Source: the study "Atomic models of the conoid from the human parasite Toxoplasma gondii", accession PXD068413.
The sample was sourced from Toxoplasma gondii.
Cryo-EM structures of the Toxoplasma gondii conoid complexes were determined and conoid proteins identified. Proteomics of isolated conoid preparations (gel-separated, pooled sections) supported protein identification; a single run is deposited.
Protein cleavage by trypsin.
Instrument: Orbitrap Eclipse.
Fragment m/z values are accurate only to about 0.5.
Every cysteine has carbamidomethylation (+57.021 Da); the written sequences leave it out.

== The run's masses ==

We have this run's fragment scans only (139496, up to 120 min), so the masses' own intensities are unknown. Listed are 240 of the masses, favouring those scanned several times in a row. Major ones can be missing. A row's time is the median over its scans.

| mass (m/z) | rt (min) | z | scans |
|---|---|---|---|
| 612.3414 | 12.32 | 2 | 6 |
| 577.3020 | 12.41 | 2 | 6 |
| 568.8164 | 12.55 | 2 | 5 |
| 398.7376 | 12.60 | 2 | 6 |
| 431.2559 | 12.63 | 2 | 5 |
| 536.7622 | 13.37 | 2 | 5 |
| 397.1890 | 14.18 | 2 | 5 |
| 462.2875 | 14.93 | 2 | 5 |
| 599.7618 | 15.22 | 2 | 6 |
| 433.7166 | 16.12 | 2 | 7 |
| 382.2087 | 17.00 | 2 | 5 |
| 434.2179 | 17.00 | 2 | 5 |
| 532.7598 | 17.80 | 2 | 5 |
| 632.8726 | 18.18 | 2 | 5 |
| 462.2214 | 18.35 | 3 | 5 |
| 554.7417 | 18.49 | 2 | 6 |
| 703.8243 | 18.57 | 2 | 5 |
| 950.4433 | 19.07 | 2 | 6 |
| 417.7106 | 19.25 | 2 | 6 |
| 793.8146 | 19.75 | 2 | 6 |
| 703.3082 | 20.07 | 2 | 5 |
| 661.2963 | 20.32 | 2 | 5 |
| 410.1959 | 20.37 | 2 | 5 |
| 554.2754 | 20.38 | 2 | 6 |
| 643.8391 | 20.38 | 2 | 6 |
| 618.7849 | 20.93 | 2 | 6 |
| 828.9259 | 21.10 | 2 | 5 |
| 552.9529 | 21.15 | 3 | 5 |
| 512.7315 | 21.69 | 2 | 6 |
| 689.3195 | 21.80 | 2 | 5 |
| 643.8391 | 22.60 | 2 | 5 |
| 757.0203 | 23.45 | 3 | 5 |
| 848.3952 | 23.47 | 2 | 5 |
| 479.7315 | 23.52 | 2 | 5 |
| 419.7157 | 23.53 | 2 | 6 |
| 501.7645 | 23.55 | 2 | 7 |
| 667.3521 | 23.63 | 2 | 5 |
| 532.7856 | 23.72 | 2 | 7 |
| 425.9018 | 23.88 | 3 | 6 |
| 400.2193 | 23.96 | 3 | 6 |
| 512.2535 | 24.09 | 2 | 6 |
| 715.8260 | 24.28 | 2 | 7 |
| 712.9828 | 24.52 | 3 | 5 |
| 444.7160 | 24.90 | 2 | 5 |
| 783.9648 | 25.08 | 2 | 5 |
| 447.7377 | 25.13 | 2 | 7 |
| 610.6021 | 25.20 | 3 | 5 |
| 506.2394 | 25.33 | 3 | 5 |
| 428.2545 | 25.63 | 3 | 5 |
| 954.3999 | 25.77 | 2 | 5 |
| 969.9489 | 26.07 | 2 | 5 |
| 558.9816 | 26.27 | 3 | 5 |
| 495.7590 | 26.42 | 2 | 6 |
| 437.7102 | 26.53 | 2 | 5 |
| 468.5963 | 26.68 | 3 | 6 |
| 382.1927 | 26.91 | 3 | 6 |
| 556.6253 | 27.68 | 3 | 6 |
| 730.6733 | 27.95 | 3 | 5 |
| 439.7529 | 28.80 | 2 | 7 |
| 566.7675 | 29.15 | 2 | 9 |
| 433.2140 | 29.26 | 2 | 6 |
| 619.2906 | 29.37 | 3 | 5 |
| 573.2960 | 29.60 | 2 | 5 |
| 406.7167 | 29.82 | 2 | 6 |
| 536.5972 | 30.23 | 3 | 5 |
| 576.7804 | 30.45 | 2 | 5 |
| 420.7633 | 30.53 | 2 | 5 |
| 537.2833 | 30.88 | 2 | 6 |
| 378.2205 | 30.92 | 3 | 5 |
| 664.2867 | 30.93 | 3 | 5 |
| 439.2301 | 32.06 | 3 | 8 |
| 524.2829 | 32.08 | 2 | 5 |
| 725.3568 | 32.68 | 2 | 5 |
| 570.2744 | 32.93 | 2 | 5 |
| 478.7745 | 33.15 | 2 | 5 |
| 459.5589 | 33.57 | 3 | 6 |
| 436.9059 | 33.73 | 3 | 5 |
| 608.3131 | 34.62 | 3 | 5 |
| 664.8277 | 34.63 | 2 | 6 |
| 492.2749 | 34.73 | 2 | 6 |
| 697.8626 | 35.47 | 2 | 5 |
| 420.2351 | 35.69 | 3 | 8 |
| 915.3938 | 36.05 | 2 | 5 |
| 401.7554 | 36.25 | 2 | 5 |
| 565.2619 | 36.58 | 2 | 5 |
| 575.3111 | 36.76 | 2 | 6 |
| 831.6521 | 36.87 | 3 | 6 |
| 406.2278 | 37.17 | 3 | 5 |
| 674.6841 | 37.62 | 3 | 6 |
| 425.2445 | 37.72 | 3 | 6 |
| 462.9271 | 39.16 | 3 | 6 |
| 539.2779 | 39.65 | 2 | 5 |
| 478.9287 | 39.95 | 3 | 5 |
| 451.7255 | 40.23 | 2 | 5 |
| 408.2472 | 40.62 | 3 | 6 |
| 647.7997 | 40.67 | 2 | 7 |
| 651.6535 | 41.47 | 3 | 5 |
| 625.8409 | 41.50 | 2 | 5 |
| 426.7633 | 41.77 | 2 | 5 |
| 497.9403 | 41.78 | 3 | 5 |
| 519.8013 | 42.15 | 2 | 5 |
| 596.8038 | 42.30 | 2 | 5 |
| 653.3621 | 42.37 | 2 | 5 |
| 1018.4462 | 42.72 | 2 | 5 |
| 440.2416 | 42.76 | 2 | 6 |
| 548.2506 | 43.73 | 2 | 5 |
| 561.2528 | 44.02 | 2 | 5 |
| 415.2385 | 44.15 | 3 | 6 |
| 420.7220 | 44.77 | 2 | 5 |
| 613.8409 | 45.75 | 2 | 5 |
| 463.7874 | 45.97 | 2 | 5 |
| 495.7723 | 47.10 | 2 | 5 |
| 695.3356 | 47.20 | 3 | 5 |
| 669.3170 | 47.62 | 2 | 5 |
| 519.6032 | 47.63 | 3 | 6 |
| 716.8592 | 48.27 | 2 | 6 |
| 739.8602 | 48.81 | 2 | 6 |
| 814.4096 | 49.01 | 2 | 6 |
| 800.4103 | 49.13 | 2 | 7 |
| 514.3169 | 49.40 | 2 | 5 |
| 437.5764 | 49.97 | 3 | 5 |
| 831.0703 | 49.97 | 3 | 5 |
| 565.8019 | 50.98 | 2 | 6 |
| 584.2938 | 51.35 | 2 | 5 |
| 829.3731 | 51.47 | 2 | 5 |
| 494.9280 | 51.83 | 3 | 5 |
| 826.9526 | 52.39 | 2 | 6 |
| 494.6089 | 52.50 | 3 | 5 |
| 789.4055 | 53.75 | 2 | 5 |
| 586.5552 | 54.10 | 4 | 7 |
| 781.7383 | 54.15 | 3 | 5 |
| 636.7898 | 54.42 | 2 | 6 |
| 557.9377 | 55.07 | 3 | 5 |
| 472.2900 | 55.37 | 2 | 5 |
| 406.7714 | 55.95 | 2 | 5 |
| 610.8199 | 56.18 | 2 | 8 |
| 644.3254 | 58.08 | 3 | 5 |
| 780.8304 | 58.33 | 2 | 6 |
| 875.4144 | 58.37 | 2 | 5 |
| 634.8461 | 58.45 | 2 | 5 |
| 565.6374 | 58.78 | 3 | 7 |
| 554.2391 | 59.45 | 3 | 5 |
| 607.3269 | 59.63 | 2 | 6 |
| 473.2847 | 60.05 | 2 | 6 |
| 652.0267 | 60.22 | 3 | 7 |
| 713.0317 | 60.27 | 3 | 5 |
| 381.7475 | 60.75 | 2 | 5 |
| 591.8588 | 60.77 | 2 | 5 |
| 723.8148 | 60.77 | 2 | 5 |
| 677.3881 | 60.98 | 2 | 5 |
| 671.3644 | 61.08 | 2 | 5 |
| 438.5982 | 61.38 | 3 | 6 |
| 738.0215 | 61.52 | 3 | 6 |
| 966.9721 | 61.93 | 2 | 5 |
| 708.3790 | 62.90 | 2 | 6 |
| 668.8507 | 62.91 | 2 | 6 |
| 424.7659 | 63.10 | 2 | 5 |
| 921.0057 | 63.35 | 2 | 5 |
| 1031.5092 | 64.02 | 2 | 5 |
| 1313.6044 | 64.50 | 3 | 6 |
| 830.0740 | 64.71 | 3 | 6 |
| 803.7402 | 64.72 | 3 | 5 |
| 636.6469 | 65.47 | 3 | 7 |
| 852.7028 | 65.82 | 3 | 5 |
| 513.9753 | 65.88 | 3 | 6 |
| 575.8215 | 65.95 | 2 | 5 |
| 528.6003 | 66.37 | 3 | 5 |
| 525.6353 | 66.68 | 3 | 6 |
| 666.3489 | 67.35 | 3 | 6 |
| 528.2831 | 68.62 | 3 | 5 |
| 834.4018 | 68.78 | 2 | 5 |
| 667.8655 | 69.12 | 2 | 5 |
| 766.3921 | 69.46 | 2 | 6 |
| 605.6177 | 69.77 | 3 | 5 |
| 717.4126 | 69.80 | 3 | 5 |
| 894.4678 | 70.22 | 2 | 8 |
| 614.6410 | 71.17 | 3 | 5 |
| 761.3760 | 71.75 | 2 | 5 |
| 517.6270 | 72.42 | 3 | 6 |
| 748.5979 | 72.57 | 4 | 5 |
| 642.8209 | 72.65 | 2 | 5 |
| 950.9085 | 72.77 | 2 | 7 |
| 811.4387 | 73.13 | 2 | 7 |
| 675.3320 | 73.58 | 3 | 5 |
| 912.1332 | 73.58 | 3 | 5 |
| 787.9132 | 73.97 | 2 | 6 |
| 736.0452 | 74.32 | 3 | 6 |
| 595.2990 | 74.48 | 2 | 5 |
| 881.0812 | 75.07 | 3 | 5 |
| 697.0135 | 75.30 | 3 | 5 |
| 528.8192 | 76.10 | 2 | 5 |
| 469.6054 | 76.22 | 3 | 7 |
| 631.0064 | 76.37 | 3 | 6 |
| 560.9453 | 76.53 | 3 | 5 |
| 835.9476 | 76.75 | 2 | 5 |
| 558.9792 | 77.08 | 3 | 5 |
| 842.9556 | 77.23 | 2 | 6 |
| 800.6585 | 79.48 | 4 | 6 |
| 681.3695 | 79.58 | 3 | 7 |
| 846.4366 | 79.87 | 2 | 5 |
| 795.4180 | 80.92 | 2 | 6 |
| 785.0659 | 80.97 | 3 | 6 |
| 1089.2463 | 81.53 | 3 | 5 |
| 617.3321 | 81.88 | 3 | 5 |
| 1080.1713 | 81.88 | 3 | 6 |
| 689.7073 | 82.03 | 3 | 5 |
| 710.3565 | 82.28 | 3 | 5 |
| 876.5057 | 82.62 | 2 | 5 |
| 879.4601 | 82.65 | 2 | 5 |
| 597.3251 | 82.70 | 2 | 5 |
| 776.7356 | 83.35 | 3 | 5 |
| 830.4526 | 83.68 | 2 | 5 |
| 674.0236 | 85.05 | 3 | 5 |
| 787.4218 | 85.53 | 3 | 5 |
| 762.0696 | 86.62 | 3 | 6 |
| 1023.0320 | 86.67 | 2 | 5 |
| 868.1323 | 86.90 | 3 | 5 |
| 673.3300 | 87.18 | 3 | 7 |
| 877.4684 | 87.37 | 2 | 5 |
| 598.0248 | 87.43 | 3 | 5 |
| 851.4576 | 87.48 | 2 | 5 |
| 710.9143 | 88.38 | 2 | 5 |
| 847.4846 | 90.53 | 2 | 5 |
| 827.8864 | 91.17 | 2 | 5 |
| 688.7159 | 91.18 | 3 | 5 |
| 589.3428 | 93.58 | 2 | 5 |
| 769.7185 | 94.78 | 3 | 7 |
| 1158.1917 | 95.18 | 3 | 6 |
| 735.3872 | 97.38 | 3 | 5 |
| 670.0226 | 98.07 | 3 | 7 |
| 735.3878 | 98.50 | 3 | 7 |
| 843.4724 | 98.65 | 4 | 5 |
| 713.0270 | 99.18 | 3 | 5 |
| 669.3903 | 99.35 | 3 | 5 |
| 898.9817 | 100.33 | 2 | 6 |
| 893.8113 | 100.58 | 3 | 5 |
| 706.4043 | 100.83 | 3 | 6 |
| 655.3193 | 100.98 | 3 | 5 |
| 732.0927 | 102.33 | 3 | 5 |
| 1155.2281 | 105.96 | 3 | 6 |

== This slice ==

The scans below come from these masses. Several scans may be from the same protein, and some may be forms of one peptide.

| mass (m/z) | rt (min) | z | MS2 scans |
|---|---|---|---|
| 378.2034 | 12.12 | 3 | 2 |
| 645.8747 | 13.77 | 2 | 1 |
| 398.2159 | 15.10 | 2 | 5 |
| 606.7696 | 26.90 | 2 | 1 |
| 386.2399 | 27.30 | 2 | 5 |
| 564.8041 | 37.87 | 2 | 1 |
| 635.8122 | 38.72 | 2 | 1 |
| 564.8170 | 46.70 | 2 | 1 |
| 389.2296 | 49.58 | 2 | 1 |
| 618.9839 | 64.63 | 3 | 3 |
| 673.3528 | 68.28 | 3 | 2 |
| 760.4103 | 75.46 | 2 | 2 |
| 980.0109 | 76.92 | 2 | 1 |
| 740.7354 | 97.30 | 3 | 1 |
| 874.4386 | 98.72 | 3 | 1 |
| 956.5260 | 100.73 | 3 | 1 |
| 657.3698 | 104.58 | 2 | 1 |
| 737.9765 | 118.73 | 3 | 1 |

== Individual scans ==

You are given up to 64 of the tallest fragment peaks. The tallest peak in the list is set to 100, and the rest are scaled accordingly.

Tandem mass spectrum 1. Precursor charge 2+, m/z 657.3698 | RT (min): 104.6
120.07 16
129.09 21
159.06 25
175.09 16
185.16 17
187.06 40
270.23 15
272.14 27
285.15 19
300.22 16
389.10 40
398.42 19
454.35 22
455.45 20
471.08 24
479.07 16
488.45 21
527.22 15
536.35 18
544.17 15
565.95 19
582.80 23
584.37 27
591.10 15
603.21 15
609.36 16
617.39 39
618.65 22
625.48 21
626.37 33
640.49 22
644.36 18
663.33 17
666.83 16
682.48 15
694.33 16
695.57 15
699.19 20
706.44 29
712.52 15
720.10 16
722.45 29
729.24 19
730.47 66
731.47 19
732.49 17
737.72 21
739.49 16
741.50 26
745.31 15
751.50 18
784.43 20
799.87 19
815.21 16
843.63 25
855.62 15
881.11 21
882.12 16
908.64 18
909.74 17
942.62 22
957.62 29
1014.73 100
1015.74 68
Annotation:
- y3, 389.10
- y4, 488.45
- y5, 617.39
- y6, 730.47
- y7, 843.63
- y8, 957.62
- y9, 1014.73
- b2, 187.06
- b3, 300.22
- b6, 584.37
- y1-H2O, 129.09
- b5-NH3, 454.35
- a2, 159.06
- a3, 272.14
- y6 isotope, 731.47
- y9 isotope, 1015.74
ID: DAIGNLIEVLEK - 99%
From: Uncharacterized protein (TGME49_286230, S8GGR3)

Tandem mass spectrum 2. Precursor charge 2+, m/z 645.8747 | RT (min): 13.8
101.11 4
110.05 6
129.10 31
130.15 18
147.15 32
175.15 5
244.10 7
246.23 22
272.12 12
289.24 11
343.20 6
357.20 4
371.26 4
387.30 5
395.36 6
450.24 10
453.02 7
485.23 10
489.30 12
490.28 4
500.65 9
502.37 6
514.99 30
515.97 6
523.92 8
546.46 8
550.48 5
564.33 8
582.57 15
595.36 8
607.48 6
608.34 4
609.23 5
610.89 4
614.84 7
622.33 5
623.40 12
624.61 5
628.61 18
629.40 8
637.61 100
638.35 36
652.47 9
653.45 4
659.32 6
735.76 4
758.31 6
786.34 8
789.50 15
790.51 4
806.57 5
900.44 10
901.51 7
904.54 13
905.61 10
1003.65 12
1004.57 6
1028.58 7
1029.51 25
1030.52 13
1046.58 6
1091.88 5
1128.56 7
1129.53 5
Annotation:
- y1, 147.15
- y5, 607.48
- y10++, 546.46
- y1-H2O, 129.10
ID: AKDAAVKPTVYK - 50%
From: Proliferation-associated protein 2G4, putative (TGME49_279390, S8GGC0), if the peptide is right

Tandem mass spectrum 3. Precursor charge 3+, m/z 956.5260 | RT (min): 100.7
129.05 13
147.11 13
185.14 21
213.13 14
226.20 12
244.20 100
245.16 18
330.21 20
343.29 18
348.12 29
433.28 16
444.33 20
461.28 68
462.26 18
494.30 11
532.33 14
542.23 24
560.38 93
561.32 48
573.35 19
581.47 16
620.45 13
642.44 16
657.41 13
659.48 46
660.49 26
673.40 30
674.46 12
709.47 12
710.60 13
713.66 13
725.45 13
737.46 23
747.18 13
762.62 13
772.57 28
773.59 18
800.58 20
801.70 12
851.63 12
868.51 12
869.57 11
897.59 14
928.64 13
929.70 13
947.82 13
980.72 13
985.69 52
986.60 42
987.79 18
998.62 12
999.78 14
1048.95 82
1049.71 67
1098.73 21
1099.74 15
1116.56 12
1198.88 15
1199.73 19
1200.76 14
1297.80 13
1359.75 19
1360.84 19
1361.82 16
Annotation:
- y1, 147.11
- y2, 244.20
- y3, 343.29
- y4, 444.33
- y5, 573.35
- y7, 800.58
- y8, 928.64
- y9, 985.69
- y11, 1199.73
- y12, 1359.75
- y20++, 1048.95
- b2, 213.13
- b5, 560.38
- b6, 673.40
- b7, 772.57
- y2-H2O, 226.20
- b8-H2O, 851.63
- a2, 185.14
- a5, 532.33
- y10 or b21++, 1098.73
- b6 isotope, 674.46
- b7 isotope, 773.59
- y7 isotope, 801.70
- y11 isotope, 1200.76
ID: VIPSYIVPPVSLSGVCTLGQQVETVPK - 99%
From: Uncharacterized protein (TGME49_286230, S8GGR3)

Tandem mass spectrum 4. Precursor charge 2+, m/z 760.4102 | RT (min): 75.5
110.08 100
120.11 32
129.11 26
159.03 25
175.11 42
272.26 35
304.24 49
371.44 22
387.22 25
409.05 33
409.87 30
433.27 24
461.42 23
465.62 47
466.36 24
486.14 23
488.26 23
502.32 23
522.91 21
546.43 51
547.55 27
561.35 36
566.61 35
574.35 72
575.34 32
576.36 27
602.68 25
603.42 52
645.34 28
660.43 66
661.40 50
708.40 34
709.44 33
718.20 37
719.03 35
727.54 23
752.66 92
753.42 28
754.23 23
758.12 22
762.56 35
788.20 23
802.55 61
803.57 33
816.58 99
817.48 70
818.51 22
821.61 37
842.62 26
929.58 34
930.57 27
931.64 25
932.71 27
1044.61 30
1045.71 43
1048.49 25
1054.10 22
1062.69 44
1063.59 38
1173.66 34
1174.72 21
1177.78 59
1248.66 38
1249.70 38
Annotation:
- y1, 175.11
- y3, 387.22
- y6, 727.54
- y7, 842.62
- y9, 1062.69
- y10, 1177.78
- y11, 1248.66
- b2, 159.03
- b3, 272.26
- y9-H2O, 1044.61
- y9-H2O++, 522.91
- y11 isotope, 1249.70
ID: SAIADGYDQVLVLR - 99%
From: Phospholipase, patatin family protein (TGME49_273730, S8GA67)

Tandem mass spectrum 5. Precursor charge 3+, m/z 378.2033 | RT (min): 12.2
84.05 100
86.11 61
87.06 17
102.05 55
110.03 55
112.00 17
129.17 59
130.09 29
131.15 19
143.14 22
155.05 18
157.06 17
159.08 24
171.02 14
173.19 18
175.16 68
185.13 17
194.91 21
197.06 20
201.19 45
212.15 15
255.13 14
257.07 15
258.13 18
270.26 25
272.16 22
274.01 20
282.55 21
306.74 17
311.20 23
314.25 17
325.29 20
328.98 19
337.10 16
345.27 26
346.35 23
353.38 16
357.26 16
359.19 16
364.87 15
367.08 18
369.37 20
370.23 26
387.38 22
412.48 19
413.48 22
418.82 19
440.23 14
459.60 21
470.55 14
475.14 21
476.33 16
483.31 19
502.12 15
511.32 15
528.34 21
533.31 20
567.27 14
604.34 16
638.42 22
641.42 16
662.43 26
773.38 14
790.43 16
Annotation:
- y1, 175.16
- y3, 359.19
- y5, 533.31
- y6, 604.34
- b2, 159.08
- b4-H2O, 311.20
- y2 or b3, 272.16
- imm(L/I), 86.11
ID: SALGLSASSSPR - 95%
From: Uncharacterized protein (TGME49_268990, S8G972)

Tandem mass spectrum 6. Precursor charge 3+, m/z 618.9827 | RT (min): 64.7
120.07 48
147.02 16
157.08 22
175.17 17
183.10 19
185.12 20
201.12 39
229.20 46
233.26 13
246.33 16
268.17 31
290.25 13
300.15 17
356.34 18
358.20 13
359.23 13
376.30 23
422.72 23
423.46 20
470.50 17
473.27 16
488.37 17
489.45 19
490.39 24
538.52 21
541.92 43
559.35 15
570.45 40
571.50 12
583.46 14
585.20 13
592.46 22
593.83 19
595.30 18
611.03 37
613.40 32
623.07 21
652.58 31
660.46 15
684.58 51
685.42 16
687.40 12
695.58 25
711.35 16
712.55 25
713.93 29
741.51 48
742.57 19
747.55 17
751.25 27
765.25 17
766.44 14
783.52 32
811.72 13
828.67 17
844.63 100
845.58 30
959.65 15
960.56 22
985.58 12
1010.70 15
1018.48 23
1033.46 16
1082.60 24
Annotation:
- y1, 175.17
- y2, 246.33
- y3, 359.23
- y4, 488.37
- y5, 559.35
- y6, 660.46
- y7, 747.55
- y8, 844.63
- y9, 959.65
- b7, 712.55
- b8, 783.52
- b14++, 684.58
- b6-H2O, 595.30
- imm(F), 120.07
- y8 isotope, 845.58
ID: EGHAFAVALDPSTAEIAR - 99%
From: Phospholipase, patatin family protein (TGME49_273730, S8GA67)

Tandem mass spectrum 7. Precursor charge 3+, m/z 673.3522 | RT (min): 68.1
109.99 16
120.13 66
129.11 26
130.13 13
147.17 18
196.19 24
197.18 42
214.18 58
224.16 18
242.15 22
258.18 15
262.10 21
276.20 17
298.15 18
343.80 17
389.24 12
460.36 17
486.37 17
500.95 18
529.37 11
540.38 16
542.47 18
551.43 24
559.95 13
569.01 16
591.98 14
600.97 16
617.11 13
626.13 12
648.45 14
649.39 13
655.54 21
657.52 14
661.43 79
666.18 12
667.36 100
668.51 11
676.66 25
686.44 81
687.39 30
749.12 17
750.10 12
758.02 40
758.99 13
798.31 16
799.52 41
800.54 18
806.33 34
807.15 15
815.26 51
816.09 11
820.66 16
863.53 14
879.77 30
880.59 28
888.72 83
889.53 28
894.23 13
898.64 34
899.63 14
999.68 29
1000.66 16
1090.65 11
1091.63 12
Annotation: none
ID: none found

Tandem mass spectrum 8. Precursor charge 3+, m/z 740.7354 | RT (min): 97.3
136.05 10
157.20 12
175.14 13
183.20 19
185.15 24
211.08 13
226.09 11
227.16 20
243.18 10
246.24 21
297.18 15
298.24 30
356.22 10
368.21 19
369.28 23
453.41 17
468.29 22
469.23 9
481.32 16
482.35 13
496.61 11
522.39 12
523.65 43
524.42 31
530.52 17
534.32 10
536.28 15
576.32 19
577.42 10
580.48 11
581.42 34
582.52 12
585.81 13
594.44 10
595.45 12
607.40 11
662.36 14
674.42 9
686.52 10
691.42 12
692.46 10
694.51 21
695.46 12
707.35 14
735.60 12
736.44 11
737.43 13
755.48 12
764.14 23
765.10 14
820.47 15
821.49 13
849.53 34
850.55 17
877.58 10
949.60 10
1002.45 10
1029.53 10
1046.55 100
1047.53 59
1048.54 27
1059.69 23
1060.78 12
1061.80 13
Annotation:
- y1, 175.14
- y2, 246.24
- y6, 576.32
- y7, 691.42
- y10, 1046.55
- y10++, 523.65
- y11++, 580.48
- y15++, 764.14
- b2, 185.15
- b3, 298.24
- b4, 369.28
- b5, 468.29
- b6, 581.42
- b7, 694.51
- b11, 1061.80
- b11-H2O++, 522.39
- b17-H2O++, 849.53
- a2, 157.20
- y16++ or y8, 820.47
- b5 isotope, 469.23
- b6 isotope, 582.52
- b7 isotope, 695.46
- y10 isotope, 1047.53
ID: ALLAVLLPQAALPEEDASGDAR - 99%
From: Uncharacterized protein (TGME49_286230, S8GGR3)

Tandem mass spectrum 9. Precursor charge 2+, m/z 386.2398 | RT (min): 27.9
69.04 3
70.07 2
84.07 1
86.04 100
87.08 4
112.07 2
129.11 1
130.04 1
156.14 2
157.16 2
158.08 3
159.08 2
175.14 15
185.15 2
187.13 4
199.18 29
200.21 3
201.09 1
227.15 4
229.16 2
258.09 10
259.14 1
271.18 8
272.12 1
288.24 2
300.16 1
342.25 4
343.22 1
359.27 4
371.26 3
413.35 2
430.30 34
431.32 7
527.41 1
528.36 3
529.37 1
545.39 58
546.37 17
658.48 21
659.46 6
Annotation:
- y1, 175.14
- y2, 288.24
- y3, 359.27
- y4, 430.30
- y5, 545.39
- y6, 658.48
- b2, 227.15
- y1-NH3, 158.08
- y2-NH3, 271.18
- y5-NH3, 528.36
- a2, 199.18
- y4 isotope, 431.32
- y5-NH3 isotope, 529.37
- y5 isotope, 546.37
- y6 isotope, 659.46
ID: LLDAALR - 65% or IIDAALR - 35%
From: Uncharacterized protein (TGME49_286230, S8GGR3)

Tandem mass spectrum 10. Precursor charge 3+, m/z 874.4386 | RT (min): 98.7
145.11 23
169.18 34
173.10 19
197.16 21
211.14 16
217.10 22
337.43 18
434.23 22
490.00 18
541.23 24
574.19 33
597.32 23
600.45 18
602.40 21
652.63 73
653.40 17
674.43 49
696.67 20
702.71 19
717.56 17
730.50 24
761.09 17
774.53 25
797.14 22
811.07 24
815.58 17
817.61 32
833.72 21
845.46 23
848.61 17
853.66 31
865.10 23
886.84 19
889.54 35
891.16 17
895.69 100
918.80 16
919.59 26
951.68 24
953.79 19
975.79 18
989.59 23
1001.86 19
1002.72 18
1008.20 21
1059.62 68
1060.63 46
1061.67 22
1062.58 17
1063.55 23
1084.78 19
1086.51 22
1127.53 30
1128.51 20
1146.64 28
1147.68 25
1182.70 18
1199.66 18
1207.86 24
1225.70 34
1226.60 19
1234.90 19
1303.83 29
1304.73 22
Annotation:
- y4, 434.23
- y7, 774.53
- y8, 889.54
- y10, 1059.62
- y12, 1303.83
- y12++, 652.63
- y20++, 1127.53
- b2, 173.10
- b11++, 602.40
- a2, 145.11
- y10 isotope, 1060.63
- y12 isotope, 1304.73
ID: TAPVEFEKDVSDPFGLDNLLSEAK - 90%
From: SKIP/SNW domain-containing protein (TGME49_233190, A0A125YK64)

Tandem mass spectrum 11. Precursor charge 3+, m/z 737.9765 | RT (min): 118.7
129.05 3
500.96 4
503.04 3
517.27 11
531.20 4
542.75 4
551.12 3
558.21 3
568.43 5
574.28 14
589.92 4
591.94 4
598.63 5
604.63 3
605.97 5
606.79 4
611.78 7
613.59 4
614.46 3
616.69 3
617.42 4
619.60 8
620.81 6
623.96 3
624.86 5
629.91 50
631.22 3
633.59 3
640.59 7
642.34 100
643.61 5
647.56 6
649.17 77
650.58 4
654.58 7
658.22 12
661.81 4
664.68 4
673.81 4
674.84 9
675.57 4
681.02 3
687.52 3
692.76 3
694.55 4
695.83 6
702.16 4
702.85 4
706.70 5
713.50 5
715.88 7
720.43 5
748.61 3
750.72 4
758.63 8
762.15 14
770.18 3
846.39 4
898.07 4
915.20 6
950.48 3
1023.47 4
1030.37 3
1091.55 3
Annotation: none
ID: unidentified

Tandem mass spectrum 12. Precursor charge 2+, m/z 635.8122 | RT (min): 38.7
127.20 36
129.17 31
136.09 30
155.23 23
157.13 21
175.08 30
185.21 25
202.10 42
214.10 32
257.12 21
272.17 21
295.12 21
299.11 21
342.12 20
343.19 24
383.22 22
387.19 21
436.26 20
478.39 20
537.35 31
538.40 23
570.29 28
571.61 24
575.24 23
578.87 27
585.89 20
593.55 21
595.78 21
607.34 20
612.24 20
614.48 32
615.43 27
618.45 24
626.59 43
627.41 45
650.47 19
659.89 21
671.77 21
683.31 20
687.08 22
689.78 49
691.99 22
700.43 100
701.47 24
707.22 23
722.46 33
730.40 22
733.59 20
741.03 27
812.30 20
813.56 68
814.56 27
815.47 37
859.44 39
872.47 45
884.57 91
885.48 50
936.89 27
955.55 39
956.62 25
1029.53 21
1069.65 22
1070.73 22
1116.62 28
Annotation:
- y1, 175.08
- y4, 537.35
- y5, 700.43
- y6, 813.56
- y7, 884.57
- y8, 955.55
- y8++, 478.39
- y9, 1069.65
- b2, 202.10
- b4, 387.19
- y1-H2O, 157.13
- b2-NH3, 185.21
- b3-NH3, 299.11
- precursor-H2O++, 626.59
- imm(Y), 136.09
- y5 isotope, 701.47
- y6 isotope, 814.56
- y7 isotope, 885.48
- y8 isotope, 956.62
ID: SNNAAIYQFSR - 99%
From: SKIP/SNW domain-containing protein (TGME49_233190, A0A125YK64)

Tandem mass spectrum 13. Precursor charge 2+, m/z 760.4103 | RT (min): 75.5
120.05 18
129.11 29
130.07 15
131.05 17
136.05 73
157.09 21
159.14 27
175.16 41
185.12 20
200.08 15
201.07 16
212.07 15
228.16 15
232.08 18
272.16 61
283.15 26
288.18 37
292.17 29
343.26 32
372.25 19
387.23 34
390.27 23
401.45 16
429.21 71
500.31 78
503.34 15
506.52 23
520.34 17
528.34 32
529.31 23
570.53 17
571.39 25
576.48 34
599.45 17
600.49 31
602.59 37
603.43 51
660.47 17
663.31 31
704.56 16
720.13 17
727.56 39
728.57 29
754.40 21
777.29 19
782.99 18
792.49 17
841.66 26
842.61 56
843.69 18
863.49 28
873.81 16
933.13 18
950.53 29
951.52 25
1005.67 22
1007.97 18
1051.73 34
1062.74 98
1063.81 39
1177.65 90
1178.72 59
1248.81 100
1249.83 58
Same precursor as scan 4 and at about the same time. The peaks in common include that scan's b3, y1, y3, y6, y7, y9, y10 and y11.
Annotation:
- y1, 175.16
- y2, 288.18
- y3, 387.23
- y4, 500.31
- y5, 599.45
- y6, 727.56
- y7, 842.61
- y8, 1005.67
- y8++, 503.34
- y9, 1062.74
- y10, 1177.65
- y11, 1248.81
- b2, 159.14
- b3, 272.16
- b4, 343.26
- y1-H2O, 157.09
- b7-H2O, 660.47
- a2, 131.05
- imm(Y), 136.05
- y7 isotope, 843.69
- y9 isotope, 1063.81
- y10 isotope, 1178.72
- y11 isotope, 1249.83
ID: SAIADGYDQVLVLR - 99%
From: Phospholipase, patatin family protein (TGME49_273730, S8GA67)

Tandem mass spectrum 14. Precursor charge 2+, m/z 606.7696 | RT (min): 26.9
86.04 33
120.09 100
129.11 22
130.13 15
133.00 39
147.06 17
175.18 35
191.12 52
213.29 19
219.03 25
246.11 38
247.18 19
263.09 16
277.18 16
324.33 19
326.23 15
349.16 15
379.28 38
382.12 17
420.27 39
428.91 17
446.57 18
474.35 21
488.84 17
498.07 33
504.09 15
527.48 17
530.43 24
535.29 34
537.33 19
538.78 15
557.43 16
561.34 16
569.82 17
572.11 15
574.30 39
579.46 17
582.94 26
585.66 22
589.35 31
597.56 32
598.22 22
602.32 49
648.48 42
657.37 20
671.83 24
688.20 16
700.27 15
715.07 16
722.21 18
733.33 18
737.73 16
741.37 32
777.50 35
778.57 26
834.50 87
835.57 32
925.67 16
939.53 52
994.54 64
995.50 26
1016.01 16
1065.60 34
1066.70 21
Annotation:
- y1, 175.18
- y4, 420.27
- y5, 535.29
- y6, 648.48
- y7, 777.50
- y8, 834.50
- y9, 994.54
- y9++, 498.07
- y10, 1065.60
- b3, 379.28
- a2, 191.12
- a5, 537.33
- precursor-H2O++, 597.56
- imm(L/I), 86.04
- y8 isotope, 835.57
- y9 isotope, 995.50
- y10 isotope, 1066.70
ID: FACGELDSGTR - 99%
From: Uncharacterized protein (TGME49_286230, S8GGR3)

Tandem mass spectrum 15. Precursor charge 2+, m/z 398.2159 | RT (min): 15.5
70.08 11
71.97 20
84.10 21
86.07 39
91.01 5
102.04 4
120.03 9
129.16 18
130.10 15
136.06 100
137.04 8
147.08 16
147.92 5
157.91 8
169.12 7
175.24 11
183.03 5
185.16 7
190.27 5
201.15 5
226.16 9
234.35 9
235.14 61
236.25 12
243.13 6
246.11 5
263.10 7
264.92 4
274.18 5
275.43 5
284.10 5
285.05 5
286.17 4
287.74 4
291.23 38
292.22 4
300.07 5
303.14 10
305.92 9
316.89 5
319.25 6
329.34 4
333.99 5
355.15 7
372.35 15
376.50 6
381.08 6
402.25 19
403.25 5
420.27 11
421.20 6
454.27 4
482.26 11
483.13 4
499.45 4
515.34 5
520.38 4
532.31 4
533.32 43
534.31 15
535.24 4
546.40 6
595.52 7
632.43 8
Annotation:
- y1, 147.08
- y2, 234.35
- y3, 291.23
- y4, 420.27
- y5, 533.32
- y6, 632.43
- b2, 263.10
- y1-H2O, 129.16
- y3-NH3, 274.18
- y4-H2O, 402.25
- y5-H2O, 515.34
- a2, 235.14
- imm(L/I), 86.07
- y5 isotope, 534.31
ID: YVIEGSK - 99%
From: Proliferation-associated protein 2G4, putative (TGME49_279390, S8GGC0)

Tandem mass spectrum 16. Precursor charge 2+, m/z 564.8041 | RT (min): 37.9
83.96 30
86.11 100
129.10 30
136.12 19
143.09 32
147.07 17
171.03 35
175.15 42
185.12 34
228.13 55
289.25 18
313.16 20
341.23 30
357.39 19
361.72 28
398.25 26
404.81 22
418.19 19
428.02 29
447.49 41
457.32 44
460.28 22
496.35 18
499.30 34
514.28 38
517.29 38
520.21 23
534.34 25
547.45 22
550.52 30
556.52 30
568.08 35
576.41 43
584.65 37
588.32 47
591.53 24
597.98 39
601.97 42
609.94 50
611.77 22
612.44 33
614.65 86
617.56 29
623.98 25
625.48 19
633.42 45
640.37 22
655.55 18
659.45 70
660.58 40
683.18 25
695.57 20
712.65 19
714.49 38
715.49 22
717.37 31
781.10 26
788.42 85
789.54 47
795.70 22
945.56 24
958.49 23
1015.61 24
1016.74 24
Annotation:
- y1, 175.15
- y2, 289.25
- y3, 418.19
- y4, 517.29
- y5, 588.32
- y6, 659.45
- y7, 788.42
- y9, 958.49
- y10, 1015.61
- b2, 171.03
- b3, 228.13
- b4, 341.23
- b7, 612.44
- a2, 143.09
- a4, 313.16
- y7 isotope, 789.54
ID: LGGIEAAVENR - 99%
From: Phospholipase, patatin family protein (TGME49_273730, S8GA67)

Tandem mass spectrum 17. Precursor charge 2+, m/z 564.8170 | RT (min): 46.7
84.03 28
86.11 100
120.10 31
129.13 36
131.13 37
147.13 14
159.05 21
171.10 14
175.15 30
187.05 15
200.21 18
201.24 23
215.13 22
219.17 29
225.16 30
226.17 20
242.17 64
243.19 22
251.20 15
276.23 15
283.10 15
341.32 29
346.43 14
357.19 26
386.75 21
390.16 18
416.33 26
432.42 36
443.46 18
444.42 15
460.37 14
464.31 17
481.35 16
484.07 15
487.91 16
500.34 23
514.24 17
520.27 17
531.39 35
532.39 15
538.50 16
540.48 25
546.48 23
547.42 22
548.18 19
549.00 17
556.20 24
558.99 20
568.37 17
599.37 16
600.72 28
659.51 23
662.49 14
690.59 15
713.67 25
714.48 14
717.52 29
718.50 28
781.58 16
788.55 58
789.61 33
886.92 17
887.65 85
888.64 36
Annotation:
- y1, 147.13
- y2, 276.23
- y4, 432.42
- y5, 547.42
- y7, 717.52
- y8, 788.55
- y9, 887.65
- b2, 242.17
- b3, 341.32
- y1-H2O, 129.13
- b2-NH3, 225.16
- precursor-H2O++, 556.20
- y8 isotope, 789.61
- y9 isotope, 888.64
ID: LQVAGLDGVEK - 99%
From: Phospholipase, patatin family protein (TGME49_273730, S8GA67)

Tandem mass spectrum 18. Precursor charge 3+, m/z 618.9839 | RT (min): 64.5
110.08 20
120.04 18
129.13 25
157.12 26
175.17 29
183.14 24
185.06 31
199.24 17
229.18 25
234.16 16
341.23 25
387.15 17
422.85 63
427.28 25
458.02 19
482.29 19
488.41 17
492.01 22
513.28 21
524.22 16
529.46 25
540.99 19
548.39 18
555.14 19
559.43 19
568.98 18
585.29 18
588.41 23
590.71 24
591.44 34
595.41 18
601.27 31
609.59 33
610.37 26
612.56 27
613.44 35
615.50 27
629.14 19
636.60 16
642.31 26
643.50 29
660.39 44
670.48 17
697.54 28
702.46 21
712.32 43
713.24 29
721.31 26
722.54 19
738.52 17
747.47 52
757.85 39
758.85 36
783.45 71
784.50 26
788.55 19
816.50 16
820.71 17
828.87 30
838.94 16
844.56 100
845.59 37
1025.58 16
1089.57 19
Same precursor as scan 6 and at about the same time. The peaks in common include scan 6's b7, b8, y1, y4, y5, y6, y7 and y8.
Annotation:
- y1, 175.17
- y4, 488.41
- y5, 559.43
- y6, 660.39
- y7, 747.47
- y8, 844.56
- y8++, 422.85
- b7, 712.32
- b8, 783.45
- b11++, 555.14
- y1-H2O, 157.12
- y2-NH3, 229.18
- b6-H2O, 595.41
- a6, 585.29
- imm(H), 110.08
- imm(F), 120.04
- b8 isotope, 784.50
- y8 isotope, 845.59
ID: EGHAFAVALDPSTAEIAR - 99%
From: Phospholipase, patatin family protein (TGME49_273730, S8GA67)

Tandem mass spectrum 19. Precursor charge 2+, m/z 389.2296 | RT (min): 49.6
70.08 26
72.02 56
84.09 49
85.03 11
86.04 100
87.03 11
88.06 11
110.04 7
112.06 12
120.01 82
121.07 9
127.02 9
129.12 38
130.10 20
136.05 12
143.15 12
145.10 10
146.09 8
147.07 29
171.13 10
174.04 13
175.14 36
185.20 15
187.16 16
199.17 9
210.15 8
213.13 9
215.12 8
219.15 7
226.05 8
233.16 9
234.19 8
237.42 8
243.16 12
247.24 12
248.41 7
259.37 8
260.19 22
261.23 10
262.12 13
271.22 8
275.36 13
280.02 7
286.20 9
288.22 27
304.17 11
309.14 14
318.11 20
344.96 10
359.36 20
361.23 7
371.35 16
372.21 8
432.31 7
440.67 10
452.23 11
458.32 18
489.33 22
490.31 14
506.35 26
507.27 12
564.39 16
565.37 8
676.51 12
Annotation: none
ID: none found

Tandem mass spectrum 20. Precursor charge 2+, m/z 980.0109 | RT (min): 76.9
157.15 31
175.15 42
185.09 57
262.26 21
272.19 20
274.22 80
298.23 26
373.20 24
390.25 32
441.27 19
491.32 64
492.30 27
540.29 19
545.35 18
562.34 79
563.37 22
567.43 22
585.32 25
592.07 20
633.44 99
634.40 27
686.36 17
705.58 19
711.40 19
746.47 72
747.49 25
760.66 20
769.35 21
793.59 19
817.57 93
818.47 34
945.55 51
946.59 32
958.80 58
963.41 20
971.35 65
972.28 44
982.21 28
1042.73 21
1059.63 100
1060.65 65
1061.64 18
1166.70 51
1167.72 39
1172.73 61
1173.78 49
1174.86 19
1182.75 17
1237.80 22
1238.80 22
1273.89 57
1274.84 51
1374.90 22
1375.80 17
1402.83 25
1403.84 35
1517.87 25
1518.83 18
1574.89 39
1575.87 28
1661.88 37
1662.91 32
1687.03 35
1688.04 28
Annotation:
- y1, 175.15
- y2, 262.26
- y3, 390.25
- y4, 491.32
- y5, 562.34
- y6, 633.44
- y7, 746.47
- y8, 817.57
- y9, 945.55
- y10, 1059.63
- y11, 1172.73
- y12, 1273.89
- y13, 1402.83
- y14, 1517.87
- y15, 1574.89
- y16, 1661.88
- b2, 185.09
- b3, 298.23
- b7, 686.36
- y3-NH3, 373.20
- y5-NH3, 545.35
- b6-NH3, 540.29
- b8-H2O, 769.35
- a2 or y1-H2O, 157.15
- precursor-H2O++, 971.35
- y4 isotope, 492.30
- y5 isotope, 563.37
- y6 isotope, 634.40
- y7 isotope, 747.49
- y8 isotope, 818.47
- y9 isotope, 946.59
- y10 isotope, 1060.65
- y11 isotope, 1173.78
- y12 isotope, 1274.84
- y14 isotope, 1518.83
- y15 isotope, 1575.87
- y16 isotope, 1662.91
ID: ALLSGDETLNQALAATQSR - 99%
From: Uncharacterized protein (TGME49_286230, S8GGR3)

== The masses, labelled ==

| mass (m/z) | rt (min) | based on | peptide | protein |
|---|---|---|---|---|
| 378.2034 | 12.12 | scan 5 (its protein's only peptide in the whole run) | SALGLSASSSPR | Uncharacterized protein (S8G972) (rests on one peptide) |
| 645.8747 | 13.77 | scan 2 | AKDAAVKPTVYK (uncertain) | Proliferation-associated protein 2G4, putative (S8GGC0), if the peptide is right |
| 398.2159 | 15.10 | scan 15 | YVIEGSK | Proliferation-associated protein 2G4, putative (S8GGC0) |
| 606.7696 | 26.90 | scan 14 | FACGELDSGTR | Uncharacterized protein (S8GGR3) |
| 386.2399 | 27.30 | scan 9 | LLDAALR (I or L uncertain) | Uncharacterized protein (S8GGR3) |
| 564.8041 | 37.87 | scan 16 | LGGIEAAVENR | Phospholipase, patatin family protein (S8GA67) |
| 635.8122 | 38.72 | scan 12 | SNNAAIYQFSR | SKIP/SNW domain-containing protein (A0A125YK64) |
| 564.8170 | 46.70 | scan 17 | LQVAGLDGVEK | Phospholipase, patatin family protein (S8GA67) |
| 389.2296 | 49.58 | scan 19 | not assigned | - |
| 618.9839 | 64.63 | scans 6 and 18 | EGHAFAVALDPSTAEIAR | Phospholipase, patatin family protein (S8GA67) |
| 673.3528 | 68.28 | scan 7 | not assigned | - |
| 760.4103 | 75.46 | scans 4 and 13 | SAIADGYDQVLVLR | Phospholipase, patatin family protein (S8GA67) |
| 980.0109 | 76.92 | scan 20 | ALLSGDETLNQALAATQSR | Uncharacterized protein (S8GGR3) |
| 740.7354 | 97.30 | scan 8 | ALLAVLLPQAALPEEDASGDAR | Uncharacterized protein (S8GGR3) |
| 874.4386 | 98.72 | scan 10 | TAPVEFEKDVSDPFGLDNLLSEAK | SKIP/SNW domain-containing protein (A0A125YK64) |
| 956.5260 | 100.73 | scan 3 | VIPSYIVPPVSLSGVCTLGQQVETVPK | Uncharacterized protein (S8GGR3) |
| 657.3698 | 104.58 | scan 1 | DAIGNLIEVLEK | Uncharacterized protein (S8GGR3) |
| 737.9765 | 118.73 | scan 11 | not assigned | - |

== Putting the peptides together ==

- Scans 1, 3, 8, 9, 14 and 20: 6 peptides of Uncharacterized protein (TGME49_286230, S8GGR3). These scans cover residues 1477-1498, 1579-1597, 1728-1734, 1938-1948, 2147-2158 and 2200-2226 of its 2622 residues.
- Scans 4, 6, 13, 16, 17 and 18: 4 peptides of Phospholipase, patatin family protein (TGME49_273730, S8GA67). These scans cover residues 443-456, 467-477 and 522-550 of its 656 residues.
- Scans 10 and 12: 2 peptides of SKIP/SNW domain-containing protein (TGME49_233190, A0A125YK64). These scans cover residues 495-505 and 532-555 of its 557 residues.